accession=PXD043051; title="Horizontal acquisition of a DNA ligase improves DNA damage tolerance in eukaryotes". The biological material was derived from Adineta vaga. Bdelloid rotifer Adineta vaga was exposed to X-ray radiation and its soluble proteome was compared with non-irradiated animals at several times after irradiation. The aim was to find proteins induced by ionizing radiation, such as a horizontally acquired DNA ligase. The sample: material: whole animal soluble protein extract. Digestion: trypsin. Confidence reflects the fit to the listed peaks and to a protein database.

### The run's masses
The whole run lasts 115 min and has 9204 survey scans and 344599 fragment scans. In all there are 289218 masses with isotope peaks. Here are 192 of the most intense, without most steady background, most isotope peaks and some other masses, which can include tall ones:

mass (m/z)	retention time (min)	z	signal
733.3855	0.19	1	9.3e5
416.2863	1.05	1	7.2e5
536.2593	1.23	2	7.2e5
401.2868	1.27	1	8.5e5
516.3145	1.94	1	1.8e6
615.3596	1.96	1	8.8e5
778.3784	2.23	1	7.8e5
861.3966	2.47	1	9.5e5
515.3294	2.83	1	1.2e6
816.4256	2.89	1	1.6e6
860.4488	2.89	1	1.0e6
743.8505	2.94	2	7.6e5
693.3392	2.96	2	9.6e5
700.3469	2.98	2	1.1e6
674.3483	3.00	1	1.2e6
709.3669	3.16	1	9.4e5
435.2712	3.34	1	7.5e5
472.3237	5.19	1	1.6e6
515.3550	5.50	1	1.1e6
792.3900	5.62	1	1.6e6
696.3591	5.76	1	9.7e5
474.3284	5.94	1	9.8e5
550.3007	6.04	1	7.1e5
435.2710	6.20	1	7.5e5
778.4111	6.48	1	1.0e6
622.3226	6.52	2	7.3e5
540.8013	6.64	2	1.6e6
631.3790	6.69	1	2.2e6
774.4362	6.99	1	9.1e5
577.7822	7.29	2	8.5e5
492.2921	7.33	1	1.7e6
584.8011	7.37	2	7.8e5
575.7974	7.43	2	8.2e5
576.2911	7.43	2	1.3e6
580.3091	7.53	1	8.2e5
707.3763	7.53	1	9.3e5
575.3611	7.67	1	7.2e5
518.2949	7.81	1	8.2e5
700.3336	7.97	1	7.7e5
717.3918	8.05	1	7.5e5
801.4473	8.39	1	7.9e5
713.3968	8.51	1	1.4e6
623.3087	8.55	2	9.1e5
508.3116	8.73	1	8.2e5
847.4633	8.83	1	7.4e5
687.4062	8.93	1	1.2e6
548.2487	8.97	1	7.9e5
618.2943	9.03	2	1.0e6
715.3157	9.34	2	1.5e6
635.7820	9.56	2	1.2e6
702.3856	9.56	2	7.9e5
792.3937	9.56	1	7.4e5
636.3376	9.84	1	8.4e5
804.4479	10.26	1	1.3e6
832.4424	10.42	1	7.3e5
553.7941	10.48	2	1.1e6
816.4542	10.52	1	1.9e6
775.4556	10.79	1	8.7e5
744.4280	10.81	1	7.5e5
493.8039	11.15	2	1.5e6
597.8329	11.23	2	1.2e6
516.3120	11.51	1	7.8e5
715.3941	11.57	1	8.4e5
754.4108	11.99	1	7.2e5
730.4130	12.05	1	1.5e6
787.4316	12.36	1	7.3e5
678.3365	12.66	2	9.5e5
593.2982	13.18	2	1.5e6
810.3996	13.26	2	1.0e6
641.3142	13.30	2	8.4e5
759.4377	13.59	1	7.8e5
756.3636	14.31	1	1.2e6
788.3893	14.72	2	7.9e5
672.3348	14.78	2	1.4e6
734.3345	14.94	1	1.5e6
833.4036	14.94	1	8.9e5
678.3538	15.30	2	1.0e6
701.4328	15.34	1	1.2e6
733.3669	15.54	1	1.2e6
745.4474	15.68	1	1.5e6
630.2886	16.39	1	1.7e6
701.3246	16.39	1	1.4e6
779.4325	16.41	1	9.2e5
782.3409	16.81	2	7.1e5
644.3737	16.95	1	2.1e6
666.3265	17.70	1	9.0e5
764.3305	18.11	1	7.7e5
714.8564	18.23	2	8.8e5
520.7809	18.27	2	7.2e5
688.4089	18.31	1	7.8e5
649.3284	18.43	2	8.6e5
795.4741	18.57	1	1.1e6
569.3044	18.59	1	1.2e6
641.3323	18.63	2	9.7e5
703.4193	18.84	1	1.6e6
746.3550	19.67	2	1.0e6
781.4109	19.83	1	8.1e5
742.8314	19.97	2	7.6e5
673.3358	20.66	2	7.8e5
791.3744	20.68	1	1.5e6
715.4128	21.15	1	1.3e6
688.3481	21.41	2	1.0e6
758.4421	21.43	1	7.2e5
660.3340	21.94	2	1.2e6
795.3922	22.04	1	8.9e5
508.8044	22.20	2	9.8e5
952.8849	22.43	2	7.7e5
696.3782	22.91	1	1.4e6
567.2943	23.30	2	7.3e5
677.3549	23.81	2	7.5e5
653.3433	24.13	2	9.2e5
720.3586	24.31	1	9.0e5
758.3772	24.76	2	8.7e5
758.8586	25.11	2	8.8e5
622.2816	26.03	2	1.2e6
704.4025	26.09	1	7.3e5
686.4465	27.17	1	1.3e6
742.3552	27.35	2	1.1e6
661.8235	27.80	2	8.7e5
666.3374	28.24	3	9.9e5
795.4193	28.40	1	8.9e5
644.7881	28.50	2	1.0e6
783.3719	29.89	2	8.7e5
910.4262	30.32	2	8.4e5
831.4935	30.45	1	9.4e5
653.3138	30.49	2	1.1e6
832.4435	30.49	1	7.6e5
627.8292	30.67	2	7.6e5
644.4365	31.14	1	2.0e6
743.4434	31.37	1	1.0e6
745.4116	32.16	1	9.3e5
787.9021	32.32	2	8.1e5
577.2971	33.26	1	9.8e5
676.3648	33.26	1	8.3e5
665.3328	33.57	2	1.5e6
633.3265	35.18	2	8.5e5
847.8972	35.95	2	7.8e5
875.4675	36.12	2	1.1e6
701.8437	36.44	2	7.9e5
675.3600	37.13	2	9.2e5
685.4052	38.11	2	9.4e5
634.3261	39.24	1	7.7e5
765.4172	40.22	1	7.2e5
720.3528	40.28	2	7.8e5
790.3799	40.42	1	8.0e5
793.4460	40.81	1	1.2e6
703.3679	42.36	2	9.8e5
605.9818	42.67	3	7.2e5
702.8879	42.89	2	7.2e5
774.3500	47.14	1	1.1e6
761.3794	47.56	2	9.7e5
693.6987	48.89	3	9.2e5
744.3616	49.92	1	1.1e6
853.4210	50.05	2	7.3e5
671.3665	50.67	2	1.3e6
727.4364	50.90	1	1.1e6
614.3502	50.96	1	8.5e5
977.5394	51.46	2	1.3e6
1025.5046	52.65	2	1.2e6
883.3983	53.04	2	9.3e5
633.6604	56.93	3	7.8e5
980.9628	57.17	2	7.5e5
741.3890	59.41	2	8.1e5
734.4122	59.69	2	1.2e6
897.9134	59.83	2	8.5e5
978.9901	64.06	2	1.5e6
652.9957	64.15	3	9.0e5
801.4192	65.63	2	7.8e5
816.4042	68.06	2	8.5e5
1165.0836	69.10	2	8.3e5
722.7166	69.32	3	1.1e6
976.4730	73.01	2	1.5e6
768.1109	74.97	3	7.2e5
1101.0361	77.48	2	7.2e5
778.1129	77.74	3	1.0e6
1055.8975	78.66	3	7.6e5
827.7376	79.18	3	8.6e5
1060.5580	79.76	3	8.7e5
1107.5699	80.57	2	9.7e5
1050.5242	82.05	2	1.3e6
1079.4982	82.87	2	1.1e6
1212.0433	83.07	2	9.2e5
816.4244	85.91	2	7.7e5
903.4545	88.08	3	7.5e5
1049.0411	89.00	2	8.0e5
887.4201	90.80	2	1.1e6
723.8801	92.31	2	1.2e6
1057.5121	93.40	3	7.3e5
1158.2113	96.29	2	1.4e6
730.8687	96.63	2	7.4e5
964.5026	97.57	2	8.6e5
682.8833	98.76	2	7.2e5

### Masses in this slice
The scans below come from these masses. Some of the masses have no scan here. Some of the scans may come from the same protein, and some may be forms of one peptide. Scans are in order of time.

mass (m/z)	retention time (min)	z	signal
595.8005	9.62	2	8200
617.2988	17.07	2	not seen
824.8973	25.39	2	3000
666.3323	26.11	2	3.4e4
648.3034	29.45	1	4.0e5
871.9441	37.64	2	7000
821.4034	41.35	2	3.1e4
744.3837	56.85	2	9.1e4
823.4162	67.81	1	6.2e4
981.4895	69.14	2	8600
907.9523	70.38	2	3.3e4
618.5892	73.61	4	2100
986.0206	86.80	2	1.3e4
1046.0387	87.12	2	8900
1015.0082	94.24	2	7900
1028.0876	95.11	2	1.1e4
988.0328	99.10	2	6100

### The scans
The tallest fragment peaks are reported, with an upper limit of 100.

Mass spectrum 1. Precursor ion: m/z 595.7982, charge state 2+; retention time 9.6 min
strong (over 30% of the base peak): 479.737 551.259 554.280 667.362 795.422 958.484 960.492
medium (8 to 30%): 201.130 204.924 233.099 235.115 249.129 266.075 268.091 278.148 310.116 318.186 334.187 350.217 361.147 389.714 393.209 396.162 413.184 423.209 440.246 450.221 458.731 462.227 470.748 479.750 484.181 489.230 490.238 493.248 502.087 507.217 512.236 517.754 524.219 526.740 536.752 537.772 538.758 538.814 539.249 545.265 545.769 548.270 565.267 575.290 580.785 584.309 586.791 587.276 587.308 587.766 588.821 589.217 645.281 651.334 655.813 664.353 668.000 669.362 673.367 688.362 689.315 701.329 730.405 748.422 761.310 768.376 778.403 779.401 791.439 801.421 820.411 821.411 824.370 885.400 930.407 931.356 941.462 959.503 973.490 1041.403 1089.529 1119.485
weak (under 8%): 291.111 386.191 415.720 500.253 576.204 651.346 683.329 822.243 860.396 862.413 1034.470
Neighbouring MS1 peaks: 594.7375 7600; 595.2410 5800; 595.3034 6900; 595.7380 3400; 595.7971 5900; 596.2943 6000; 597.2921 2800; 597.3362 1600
Call: TMYQINHQR
Match probability: 60%
Source protein: Uncharacterized protein (EDS130_LOCUS22494, A0A814ST14, Adineta ricciae), if the peptide is right
Marked peaks:
233.099  b2
334.187  y5++
396.162  b3
423.209  y3-NH3
479.750  y7++
524.219  b4
536.752  y8-NH3++
545.265  y8++
545.769  y8++ isotope
554.280  y4
586.791  prec-H2O++
587.276  prec-NH3++
667.362  y5
778.403  y6-NH3
795.422  y6
941.462  y7-NH3
958.484  y7
1089.529  y8

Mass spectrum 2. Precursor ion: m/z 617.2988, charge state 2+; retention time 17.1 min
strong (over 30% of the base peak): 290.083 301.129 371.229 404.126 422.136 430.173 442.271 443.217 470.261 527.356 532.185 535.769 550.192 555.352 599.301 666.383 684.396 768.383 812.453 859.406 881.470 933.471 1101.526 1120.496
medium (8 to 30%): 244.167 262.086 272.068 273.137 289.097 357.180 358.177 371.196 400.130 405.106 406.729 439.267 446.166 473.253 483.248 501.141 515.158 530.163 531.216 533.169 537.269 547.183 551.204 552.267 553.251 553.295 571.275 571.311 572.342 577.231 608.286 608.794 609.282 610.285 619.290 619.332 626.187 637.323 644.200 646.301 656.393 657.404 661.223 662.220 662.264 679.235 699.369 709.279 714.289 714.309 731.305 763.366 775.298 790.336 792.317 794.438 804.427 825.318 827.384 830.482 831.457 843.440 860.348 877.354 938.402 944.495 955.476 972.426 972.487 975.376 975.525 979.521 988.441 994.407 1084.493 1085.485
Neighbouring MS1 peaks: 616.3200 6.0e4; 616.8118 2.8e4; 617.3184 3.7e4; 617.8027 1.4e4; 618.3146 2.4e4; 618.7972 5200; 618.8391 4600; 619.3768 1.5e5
Call: YHETMQSLPK
Match probability: 90%
Source protein: Uncharacterized protein (EDS130_LOCUS22494, A0A814ST14, Adineta ricciae)
Marked peaks:
244.167  y2
273.137  a2
301.129  b2
430.173  b3
531.216  b4
535.769  y9++
572.342  y5
608.794  prec-NH3++
662.264  b5
804.427  y7
877.354  b7
933.471  y8
972.426  b8-H2O

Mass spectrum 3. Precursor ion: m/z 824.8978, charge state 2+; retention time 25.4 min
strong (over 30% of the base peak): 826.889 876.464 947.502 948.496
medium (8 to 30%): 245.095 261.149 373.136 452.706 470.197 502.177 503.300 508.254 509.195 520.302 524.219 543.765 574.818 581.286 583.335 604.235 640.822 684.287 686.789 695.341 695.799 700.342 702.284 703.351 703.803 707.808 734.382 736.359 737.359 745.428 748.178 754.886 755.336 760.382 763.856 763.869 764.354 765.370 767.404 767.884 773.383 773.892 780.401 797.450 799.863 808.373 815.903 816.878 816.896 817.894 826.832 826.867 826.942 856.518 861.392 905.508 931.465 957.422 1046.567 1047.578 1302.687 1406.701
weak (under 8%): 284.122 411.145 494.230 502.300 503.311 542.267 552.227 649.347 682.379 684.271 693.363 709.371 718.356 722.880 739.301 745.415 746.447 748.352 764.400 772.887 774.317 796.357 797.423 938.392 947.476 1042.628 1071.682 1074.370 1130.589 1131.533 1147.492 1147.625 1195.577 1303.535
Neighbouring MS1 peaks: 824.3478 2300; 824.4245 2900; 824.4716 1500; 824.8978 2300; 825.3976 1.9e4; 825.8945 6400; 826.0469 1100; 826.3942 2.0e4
Call: DQEETVAMKDNQLK
Match probability: 99%
Source protein: Uncharacterized protein (EDS130_LOCUS22494, A0A814ST14, Adineta ricciae)
Marked peaks:
373.136  b3
502.177  b4
502.300  y4
684.287  b6-H2O
686.789  b12-NH3++
702.284  b6
703.351  y12++
745.415  y6
755.336  b7-H2O
815.903  prec-H2O++
876.464  y7
947.502  y8
1046.567  y9
1130.589  y10-NH3
1147.492  b10
1147.625  y10

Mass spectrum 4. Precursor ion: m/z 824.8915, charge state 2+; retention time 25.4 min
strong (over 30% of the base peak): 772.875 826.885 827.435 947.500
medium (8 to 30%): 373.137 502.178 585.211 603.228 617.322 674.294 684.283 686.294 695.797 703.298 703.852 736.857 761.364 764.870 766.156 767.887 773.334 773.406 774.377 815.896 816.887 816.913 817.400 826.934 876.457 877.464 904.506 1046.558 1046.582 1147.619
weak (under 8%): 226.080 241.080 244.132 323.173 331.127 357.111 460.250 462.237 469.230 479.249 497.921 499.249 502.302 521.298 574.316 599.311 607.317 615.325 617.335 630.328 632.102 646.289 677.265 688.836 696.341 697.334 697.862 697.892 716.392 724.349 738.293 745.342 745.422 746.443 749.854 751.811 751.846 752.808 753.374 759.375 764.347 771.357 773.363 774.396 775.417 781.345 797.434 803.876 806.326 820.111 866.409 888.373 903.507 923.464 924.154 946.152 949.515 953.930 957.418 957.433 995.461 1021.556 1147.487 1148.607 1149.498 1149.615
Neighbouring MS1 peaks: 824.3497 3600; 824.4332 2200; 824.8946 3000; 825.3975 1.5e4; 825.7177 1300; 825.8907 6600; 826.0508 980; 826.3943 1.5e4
The same precursor as scan 3 and at about the same time. Shared peaks include that scan's b4, b10, y4, y6, y7, y8, y9 and y10.
Call: DQEETVAMKDNQLK
Match probability: 99%
Source protein: Uncharacterized protein (EDS130_LOCUS22494, A0A814ST14, Adineta ricciae)
Marked peaks:
226.080  b2-H2O
373.137  b3
502.178  b4
502.302  y4
574.316  y10++
585.211  b5-H2O
599.311  y5-H2O
603.228  b5
617.322  y5
630.328  y11-NH3++
684.283  b6-H2O
686.294  b12-H2O++
745.342  a7
745.422  y6
751.846  b13++
773.334  b7
815.896  prec-H2O++
876.457  y7
947.500  y8
1046.558  y9
1147.487  b10
1147.619  y10

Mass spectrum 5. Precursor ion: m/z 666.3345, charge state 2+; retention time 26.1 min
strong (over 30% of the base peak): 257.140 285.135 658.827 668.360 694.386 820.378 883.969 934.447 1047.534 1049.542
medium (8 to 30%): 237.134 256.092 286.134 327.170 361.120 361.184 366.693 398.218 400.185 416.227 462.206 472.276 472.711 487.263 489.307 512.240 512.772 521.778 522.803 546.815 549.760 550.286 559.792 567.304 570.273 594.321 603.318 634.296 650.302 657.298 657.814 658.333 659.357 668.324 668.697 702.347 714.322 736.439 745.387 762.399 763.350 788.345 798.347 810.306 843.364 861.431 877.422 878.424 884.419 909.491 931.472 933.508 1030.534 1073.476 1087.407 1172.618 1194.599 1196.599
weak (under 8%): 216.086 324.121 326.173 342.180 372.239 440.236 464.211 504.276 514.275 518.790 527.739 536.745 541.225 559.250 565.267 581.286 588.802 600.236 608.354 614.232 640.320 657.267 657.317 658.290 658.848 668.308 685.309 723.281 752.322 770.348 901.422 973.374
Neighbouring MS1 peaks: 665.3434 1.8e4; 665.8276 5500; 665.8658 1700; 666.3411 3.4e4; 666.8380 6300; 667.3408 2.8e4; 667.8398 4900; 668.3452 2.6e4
Call: unknown

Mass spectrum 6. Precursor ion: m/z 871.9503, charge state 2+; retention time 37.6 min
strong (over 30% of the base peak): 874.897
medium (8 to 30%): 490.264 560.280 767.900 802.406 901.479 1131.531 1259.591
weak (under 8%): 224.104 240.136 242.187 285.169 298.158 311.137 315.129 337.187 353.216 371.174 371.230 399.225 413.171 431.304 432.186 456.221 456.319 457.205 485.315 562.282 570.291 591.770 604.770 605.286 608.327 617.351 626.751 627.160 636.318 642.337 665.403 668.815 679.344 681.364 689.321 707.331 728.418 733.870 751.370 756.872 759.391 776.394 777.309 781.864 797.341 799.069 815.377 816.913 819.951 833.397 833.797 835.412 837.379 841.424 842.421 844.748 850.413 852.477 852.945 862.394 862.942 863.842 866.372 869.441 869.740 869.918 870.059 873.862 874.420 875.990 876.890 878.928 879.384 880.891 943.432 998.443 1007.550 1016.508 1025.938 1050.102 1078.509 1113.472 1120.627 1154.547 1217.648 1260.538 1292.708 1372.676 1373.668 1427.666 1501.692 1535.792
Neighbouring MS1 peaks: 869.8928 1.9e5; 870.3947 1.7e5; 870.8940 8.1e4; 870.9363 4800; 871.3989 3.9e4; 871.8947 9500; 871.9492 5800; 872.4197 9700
Call: LKEIQDDVLEQEQR
Match probability: 99%
Source protein: a variant or close relative of Uncharacterized protein (EDS130_LOCUS22494, A0A814ST14, Adineta ricciae)
Marked peaks:
242.187  b2
285.169  y2-H2O
353.216  b3-H2O
371.230  b3
560.280  y4
689.321  y5
751.370  y12++
776.394  b13-NH3++
802.406  y6
842.421  b7
862.942  prec-H2O++
901.479  y7
1016.508  y8
1131.531  y9
1259.591  y10
1372.676  y11
1373.668  y11 isotope

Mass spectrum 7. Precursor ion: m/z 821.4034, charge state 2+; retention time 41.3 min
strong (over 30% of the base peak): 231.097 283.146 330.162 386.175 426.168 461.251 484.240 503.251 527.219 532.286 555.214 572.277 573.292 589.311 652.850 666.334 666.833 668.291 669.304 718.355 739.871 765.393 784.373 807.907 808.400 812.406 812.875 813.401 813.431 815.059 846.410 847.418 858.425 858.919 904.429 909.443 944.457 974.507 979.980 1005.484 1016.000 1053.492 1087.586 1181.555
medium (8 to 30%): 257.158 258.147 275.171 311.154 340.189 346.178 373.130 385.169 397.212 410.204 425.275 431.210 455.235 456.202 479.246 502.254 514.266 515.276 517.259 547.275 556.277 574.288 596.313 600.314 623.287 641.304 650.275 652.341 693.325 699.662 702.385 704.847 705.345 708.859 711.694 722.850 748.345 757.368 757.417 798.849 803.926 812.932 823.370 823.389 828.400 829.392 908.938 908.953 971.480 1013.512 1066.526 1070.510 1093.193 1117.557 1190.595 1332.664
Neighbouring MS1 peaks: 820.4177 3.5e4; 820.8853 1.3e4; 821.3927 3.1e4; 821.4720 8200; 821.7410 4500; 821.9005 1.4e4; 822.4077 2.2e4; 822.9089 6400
Call: YFDEIKQEQWQK
Match probability: 99%
Source protein: Uncharacterized protein (EDS130_LOCUS22494, A0A814ST14, Adineta ricciae)
Marked peaks:
258.147  y2-NH3
275.171  y2
283.146  a2
426.168  b3
461.251  y3
479.246  y7-NH3++
514.266  int(KQEQ)
527.219  a4
555.214  b4
572.277  y4-NH3
589.311  y4
600.314  y9-NH3++
650.275  b5-H2O
666.334  y10++
666.833  y10++ isotope
668.291  b5
718.355  y5
739.871  y11++
748.345  b11++
812.406  prec-H2O++
812.875  prec-NH3++
828.400  y6-H2O
829.392  y6-NH3
846.410  y6
974.507  y7
1053.492  b8
1087.586  y8
1181.555  b9

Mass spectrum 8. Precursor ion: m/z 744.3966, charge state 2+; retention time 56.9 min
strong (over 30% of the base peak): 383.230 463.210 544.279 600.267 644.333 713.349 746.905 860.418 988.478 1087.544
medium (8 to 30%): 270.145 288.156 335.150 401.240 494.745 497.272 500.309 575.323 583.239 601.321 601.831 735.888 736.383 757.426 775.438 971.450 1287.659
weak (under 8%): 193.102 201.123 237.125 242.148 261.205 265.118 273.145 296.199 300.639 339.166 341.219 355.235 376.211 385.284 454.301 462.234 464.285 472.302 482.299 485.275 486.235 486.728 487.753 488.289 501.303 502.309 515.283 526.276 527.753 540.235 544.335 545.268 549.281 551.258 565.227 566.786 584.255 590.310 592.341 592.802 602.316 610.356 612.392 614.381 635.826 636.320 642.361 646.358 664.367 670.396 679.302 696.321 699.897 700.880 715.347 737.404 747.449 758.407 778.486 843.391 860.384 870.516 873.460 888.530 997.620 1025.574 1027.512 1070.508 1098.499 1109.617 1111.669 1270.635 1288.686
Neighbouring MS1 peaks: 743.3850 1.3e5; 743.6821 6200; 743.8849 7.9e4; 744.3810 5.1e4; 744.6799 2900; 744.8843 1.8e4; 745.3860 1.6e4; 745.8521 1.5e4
Call: SLSIVQFIHQC(+57.02)R
Match probability: 99%
Source protein: Uncharacterized protein (EDS130_LOCUS22494, A0A814ST14, Adineta ricciae)
Marked peaks:
201.123  b2
270.145  b3-H2O
288.156  b3
335.150  y2
341.219  int(IVQ)
383.230  b4-H2O
401.240  b4
463.210  y3
482.299  b5-H2O
486.235  y7-NH3++
488.289  int(IVQF)
494.745  y7++
500.309  b5
526.276  int(QFIH)
544.279  y8++
583.239  y4-NH3
600.267  y4
610.356  b6-H2O
635.826  y10-NH3++
644.333  y10++
696.321  y5-NH3
700.880  y11++
713.349  y5
735.888  prec-NH3++
757.426  b7-H2O
758.407  b7-NH3
775.438  b7
843.391  y6-NH3
860.418  y6
870.516  b8-H2O
888.530  b8
971.450  y7-NH3
988.478  y7
1025.574  b9
1070.508  y8-NH3
1087.544  y8
1270.635  y10-NH3
1287.659  y10

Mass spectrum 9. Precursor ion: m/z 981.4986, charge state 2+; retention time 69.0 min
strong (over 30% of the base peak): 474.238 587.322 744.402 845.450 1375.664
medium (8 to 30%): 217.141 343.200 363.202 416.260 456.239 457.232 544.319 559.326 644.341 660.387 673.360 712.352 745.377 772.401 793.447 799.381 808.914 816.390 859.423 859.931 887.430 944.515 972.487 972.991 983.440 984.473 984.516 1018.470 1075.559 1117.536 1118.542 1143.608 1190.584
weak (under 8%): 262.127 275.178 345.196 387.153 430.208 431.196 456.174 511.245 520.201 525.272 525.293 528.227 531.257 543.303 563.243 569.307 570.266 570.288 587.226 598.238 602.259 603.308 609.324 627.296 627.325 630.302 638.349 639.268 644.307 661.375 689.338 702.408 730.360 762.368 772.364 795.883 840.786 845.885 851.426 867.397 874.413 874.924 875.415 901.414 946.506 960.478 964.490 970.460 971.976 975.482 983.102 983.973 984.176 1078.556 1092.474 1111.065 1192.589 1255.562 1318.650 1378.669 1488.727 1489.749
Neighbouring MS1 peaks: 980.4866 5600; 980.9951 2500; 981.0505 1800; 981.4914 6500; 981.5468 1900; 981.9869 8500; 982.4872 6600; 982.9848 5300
Call: MLTQIGQDMVTAEQQIR
Match probability: 99%
Source protein: Uncharacterized protein (EDS130_LOCUS22494, A0A814ST14, Adineta ricciae)
Marked peaks:
343.200  int(LTQ)
416.260  y3
474.238  b4
544.319  y4
559.326  a5
569.307  b5-H2O
570.288  b5-NH3
587.322  b5
627.325  b6-NH3
644.341  b6
673.360  y5
744.402  y6
772.401  b7
808.914  y14++
845.450  y7
859.423  y15++
859.931  y15++ isotope
887.430  b8
944.515  y8
972.487  prec-H2O++
972.991  prec-NH3++
1018.470  b9
1075.559  y9
1117.536  b10
1118.542  b10 isotope
1190.584  y10
1318.650  y11
1375.664  y12
1488.727  y13

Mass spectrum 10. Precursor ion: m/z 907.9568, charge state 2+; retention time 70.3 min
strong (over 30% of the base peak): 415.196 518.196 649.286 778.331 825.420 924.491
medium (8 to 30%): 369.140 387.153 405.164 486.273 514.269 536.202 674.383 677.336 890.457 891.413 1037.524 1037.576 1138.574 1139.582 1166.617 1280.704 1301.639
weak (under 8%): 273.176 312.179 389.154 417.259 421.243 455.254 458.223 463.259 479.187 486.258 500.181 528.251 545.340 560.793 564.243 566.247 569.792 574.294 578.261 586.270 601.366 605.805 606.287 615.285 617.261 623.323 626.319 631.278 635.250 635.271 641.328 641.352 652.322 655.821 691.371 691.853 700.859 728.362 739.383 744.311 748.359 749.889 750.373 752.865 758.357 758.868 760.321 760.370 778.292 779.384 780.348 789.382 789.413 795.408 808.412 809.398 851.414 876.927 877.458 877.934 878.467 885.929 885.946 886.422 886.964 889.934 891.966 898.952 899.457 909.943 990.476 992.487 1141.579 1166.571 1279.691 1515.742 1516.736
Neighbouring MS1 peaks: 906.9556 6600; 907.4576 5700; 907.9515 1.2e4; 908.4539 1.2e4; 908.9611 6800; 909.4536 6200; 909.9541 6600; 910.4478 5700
Call: LWDVYTFTDEEIKR
Match probability: 99%
Source protein: a variant or close relative of Uncharacterized protein (EDS130_LOCUS22494, A0A814ST14, Adineta ricciae)
Marked peaks:
415.196  b3
486.273  a4
514.269  b4
545.340  y4
560.793  y9-H2O++
569.792  y9++
674.383  y5
677.336  b5
691.853  y11-H2O++
700.859  y11++
758.357  y12++
760.370  b6-H2O
789.413  y6
851.414  y13++
890.457  y7
898.952  prec-H2O++
899.457  prec-H2O++ isotope
1037.524  y8
1138.574  y9
1301.639  y10
1515.742  y12

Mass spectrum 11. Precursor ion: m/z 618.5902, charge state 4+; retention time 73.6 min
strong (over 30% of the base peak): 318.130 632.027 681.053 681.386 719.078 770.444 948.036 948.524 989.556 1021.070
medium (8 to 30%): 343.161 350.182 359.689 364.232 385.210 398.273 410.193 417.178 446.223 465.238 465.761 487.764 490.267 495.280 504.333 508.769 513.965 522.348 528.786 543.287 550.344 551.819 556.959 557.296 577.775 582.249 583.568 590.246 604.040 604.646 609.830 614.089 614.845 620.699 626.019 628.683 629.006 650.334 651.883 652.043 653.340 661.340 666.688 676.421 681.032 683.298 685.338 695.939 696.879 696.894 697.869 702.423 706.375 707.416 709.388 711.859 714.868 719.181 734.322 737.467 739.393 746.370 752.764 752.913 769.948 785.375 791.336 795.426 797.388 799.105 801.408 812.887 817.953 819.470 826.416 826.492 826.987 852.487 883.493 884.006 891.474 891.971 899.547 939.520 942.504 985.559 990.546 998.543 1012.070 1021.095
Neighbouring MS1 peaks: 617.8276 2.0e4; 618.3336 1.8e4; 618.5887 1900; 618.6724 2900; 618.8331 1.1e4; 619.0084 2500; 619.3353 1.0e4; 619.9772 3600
Call: SETIFQNLHVSLIHDNLHLLK
Match probability: 99%
Source protein: Uncharacterized protein (EDS130_LOCUS22494, A0A814ST14, Adineta ricciae)
Marked peaks:
318.130  b3
343.161  int(DNL)
364.232  int(LIH)
490.267  int(TIFQ)
495.280  y8++
551.819  y9++
614.089  prec-H2O++++
632.027  y16+++
651.883  y11++
681.053  y17+++
681.386  y17+++ isotope
737.467  y6
769.948  y13++
770.444  y13++ isotope
795.426  y20+++
826.492  y14++
826.987  y14++ isotope
852.487  y7
883.493  y15++
989.556  y8
1012.070  y17-H2O++
1021.070  y17++

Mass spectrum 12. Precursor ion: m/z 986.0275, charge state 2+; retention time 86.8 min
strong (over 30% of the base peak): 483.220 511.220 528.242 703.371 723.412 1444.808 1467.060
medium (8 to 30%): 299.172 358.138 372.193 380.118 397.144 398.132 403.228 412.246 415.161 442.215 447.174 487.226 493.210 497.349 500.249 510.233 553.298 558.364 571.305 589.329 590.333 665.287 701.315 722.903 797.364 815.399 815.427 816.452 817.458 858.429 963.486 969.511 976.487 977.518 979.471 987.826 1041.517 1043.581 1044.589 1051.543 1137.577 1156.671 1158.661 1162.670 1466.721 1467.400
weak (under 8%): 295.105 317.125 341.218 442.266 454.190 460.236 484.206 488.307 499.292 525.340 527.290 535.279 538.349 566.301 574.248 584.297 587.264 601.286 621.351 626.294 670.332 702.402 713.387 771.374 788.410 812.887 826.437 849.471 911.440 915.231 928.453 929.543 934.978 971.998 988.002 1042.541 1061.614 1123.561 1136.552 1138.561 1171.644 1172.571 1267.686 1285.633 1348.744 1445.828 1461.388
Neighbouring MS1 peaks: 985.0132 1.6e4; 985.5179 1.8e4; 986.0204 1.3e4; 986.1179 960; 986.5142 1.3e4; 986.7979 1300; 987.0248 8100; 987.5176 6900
Call: INLTEDQINLINSVIDR picked at isotope +1
Match probability: 60%
Lower-ranked matches: INLTEDQ(+0.98)INLINSVIDR, 35%
A deamidated peptide is hard to tell from a heavier isotope of the unmodified one.
Source protein: Uncharacterized protein (EDS130_LOCUS22494, A0A814ST14, Adineta ricciae)
Marked peaks (best match):
341.218  b3
403.228  y3
442.266  b4
553.298  b5-H2O
571.305  b5
589.329  y5
590.333  y5 isotope
703.371  y6
797.364  b7-NH3
815.427  y14++
816.452  y7
817.458  y7 isotope
929.543  y8
1041.517  b9
1043.581  y9
1044.589  y9 isotope
1137.577  b10-NH3
1156.671  y10
1267.686  b11

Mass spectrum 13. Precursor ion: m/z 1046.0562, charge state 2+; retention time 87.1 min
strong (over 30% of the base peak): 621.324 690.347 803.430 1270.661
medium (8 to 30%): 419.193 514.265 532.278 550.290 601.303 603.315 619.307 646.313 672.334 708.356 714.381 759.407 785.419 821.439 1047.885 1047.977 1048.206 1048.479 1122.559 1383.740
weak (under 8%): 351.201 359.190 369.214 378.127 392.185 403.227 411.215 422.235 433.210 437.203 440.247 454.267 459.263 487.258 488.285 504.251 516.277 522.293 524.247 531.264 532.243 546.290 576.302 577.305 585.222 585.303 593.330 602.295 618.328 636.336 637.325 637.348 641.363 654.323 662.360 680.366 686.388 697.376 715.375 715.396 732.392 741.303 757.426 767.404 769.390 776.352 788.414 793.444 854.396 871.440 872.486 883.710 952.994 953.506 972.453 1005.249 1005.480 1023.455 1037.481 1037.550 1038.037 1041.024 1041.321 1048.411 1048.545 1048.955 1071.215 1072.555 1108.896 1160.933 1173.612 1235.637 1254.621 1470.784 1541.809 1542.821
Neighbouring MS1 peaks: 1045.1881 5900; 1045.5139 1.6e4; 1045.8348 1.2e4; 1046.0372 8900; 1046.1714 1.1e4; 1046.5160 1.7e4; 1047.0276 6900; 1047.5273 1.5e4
Call: SVYSLASIPTAELIDQVER
Match probability: 99%
Source protein: Uncharacterized protein (EDS130_LOCUS22494, A0A814ST14, Adineta ricciae)
Marked peaks:
359.190  int(SLAS)
369.214  int(ASIP)
403.227  y3
419.193  b4-H2O
437.203  b4
514.265  y4-NH3
522.293  a5
532.278  b5-H2O
550.290  b5
593.330  a6
603.315  b6-H2O
621.324  b6
646.313  y5
680.366  a7
690.347  b7-H2O
708.356  b7
759.407  y6
793.444  a8
803.430  b8-H2O
821.439  b8
872.486  y7
952.994  y17++
1037.550  prec-NH3++
1072.555  y9
1173.612  y10
1270.661  y11
1383.740  y12
1470.784  y13
1541.809  y14
1542.821  b15-H2O

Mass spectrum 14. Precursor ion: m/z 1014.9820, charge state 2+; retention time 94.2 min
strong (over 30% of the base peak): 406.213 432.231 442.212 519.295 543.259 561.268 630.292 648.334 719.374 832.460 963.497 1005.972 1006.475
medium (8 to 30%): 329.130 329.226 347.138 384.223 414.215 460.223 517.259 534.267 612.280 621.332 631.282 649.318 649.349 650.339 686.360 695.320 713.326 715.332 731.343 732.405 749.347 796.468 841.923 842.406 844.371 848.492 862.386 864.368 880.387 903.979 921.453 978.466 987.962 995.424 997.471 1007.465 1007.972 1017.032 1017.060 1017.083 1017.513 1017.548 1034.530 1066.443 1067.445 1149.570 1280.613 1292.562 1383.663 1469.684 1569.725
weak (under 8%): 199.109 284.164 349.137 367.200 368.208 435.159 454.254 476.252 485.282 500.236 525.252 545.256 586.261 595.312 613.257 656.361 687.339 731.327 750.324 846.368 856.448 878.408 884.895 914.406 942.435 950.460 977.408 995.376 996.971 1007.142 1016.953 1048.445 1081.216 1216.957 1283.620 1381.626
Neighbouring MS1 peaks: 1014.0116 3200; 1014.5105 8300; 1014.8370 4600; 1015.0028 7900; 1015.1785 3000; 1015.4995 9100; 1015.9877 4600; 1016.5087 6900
Call: MGGTLTSTMDAM(+15.99)LAE(+14.02)IQTK
Match probability: 35%
Source protein: Uncharacterized protein (EDS130_LOCUS22494, A0A814ST14, Adineta ricciae), if the peptide is right
Marked peaks:
329.130  b4-H2O
347.138  b4
442.212  b5-H2O
460.223  b5
543.259  b6-H2O
561.268  b6
630.292  b7-H2O
686.360  y6-NH3
731.343  b8-H2O
749.347  b8
841.923  y15++
862.386  b9-H2O
880.387  b9
977.408  b10-H2O
995.424  b10
1005.972  prec-H2O++
1006.475  prec-NH3++
1017.513  y9-NH3
1048.445  b11-H2O
1066.443  b11
1067.445  b11 isotope
1149.570  y10
1280.613  y11
1569.725  y14

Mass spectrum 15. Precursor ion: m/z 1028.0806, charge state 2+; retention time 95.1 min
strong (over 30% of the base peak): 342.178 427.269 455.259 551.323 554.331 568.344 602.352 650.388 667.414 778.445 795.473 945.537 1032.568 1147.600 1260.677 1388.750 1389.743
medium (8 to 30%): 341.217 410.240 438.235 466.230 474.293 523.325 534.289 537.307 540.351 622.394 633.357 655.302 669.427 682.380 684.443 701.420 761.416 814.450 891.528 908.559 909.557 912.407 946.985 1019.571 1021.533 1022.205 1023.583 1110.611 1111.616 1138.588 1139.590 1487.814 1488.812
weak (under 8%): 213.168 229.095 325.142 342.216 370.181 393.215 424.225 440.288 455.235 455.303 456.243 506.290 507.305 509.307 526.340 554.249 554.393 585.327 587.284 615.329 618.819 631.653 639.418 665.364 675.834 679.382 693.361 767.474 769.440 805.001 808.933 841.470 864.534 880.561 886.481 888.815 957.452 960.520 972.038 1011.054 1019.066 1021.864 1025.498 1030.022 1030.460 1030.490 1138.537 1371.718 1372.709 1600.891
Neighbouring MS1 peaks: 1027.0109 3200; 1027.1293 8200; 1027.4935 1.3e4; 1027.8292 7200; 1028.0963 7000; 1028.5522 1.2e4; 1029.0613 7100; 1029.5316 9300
Call: LNNLLVQLDSPFVQDVLK
Match probability: 99%
Source protein: Uncharacterized protein (EDS130_LOCUS22494, A0A814ST14, Adineta ricciae)
Marked peaks:
229.095  int(NN)
341.217  int(NLL)
342.178  b3
427.269  a4
438.235  b4-NH3
440.288  int(NLLV)
455.259  b4
456.243  int(VQLD)
474.293  y4
540.351  a5
551.323  b5-NH3
568.344  b5
585.327  y5-NH3
587.284  int(PFVQD)
602.352  y5
639.418  a6
650.388  b6-NH3
667.414  b6
701.420  y6
767.474  a7
778.445  b7-NH3
795.473  b7
880.561  a8
891.528  b8-NH3
908.559  b8
909.557  b8 isotope
945.537  y8
1019.066  prec-H2O++
1019.571  prec-NH3++
1023.583  b9
1032.568  y9
1110.611  b10
1111.616  b10 isotope
1147.600  y10
1260.677  y11
1371.718  y12-NH3
1388.750  y12
1389.743  y12 isotope
1487.814  y13
1600.891  y14

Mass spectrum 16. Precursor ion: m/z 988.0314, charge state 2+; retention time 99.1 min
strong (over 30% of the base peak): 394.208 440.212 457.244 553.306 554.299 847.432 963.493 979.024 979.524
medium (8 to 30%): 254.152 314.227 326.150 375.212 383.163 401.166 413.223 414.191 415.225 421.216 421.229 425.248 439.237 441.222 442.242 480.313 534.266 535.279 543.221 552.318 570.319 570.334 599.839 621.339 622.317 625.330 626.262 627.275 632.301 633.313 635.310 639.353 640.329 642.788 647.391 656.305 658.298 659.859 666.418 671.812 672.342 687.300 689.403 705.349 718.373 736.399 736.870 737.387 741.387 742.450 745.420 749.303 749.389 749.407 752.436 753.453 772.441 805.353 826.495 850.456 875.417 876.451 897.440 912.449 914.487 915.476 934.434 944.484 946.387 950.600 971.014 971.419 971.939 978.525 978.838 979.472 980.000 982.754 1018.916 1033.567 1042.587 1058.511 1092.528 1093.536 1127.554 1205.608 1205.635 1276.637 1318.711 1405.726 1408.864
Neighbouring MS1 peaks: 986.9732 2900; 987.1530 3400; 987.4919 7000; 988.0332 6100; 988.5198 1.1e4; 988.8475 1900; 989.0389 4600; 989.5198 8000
Call: QQSILSILENTLTNWSK
Match probability: 99%
Source protein: Uncharacterized protein (EDS130_LOCUS22494, A0A814ST14, Adineta ricciae)
Marked peaks:
326.150  b3-H2O
439.237  b4-H2O
440.212  b4-NH3
457.244  b4
534.266  y4
552.318  b5-H2O
553.306  b5-NH3
570.319  b5
635.310  y5
639.353  b6-H2O
640.329  b6-NH3
659.859  y11++
752.436  b7-H2O
915.476  y16-NH3++
963.493  y8
979.024  prec-H2O++
979.524  prec-NH3++
1092.528  y9
1093.536  y9 isotope
1205.608  y10
1318.711  y11
1405.726  y12

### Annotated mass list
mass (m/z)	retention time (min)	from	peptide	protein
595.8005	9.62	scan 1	TMYQINHQR (uncertain)	Uncharacterized protein (A0A814ST14), if the peptide is right
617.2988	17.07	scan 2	YHETMQSLPK	Uncharacterized protein (A0A814ST14)
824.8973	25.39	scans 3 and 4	DQEETVAMKDNQLK	Uncharacterized protein (A0A814ST14)
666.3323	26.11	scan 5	unknown	-
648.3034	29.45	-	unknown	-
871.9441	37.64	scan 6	LKEIQDDVLEQEQR	a variant or close relative of Uncharacterized protein (A0A814ST14)
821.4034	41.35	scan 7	YFDEIKQEQWQK	Uncharacterized protein (A0A814ST14)
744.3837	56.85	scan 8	SLSIVQFIHQC(+57.02)R	Uncharacterized protein (A0A814ST14)
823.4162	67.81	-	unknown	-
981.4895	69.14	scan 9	MLTQIGQDMVTAEQQIR	Uncharacterized protein (A0A814ST14)
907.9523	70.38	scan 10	LWDVYTFTDEEIKR	a variant or close relative of Uncharacterized protein (A0A814ST14)
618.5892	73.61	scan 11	SETIFQNLHVSLIHDNLHLLK	Uncharacterized protein (A0A814ST14)
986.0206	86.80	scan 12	INLTEDQINLINSVIDR picked at isotope +1 (uncertain)	Uncharacterized protein (A0A814ST14)
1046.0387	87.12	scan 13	SVYSLASIPTAELIDQVER	Uncharacterized protein (A0A814ST14)
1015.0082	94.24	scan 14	MGGTLTSTMDAM(+15.99)LAE(+14.02)IQTK (only a guess)	Uncharacterized protein (A0A814ST14), if the peptide is right
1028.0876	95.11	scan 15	LNNLLVQLDSPFVQDVLK	Uncharacterized protein (A0A814ST14)
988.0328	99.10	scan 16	QQSILSILENTLTNWSK	Uncharacterized protein (A0A814ST14)

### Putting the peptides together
- Scans 2, 3, 4, 6, 7, 8, 9, 10, 11, 12, 13, 15 and 16: 12 peptides of Uncharacterized protein (EDS130_LOCUS22494, A0A814ST14, Adineta ricciae) or of its close relatives. Scans 1 and 14 may belong here too.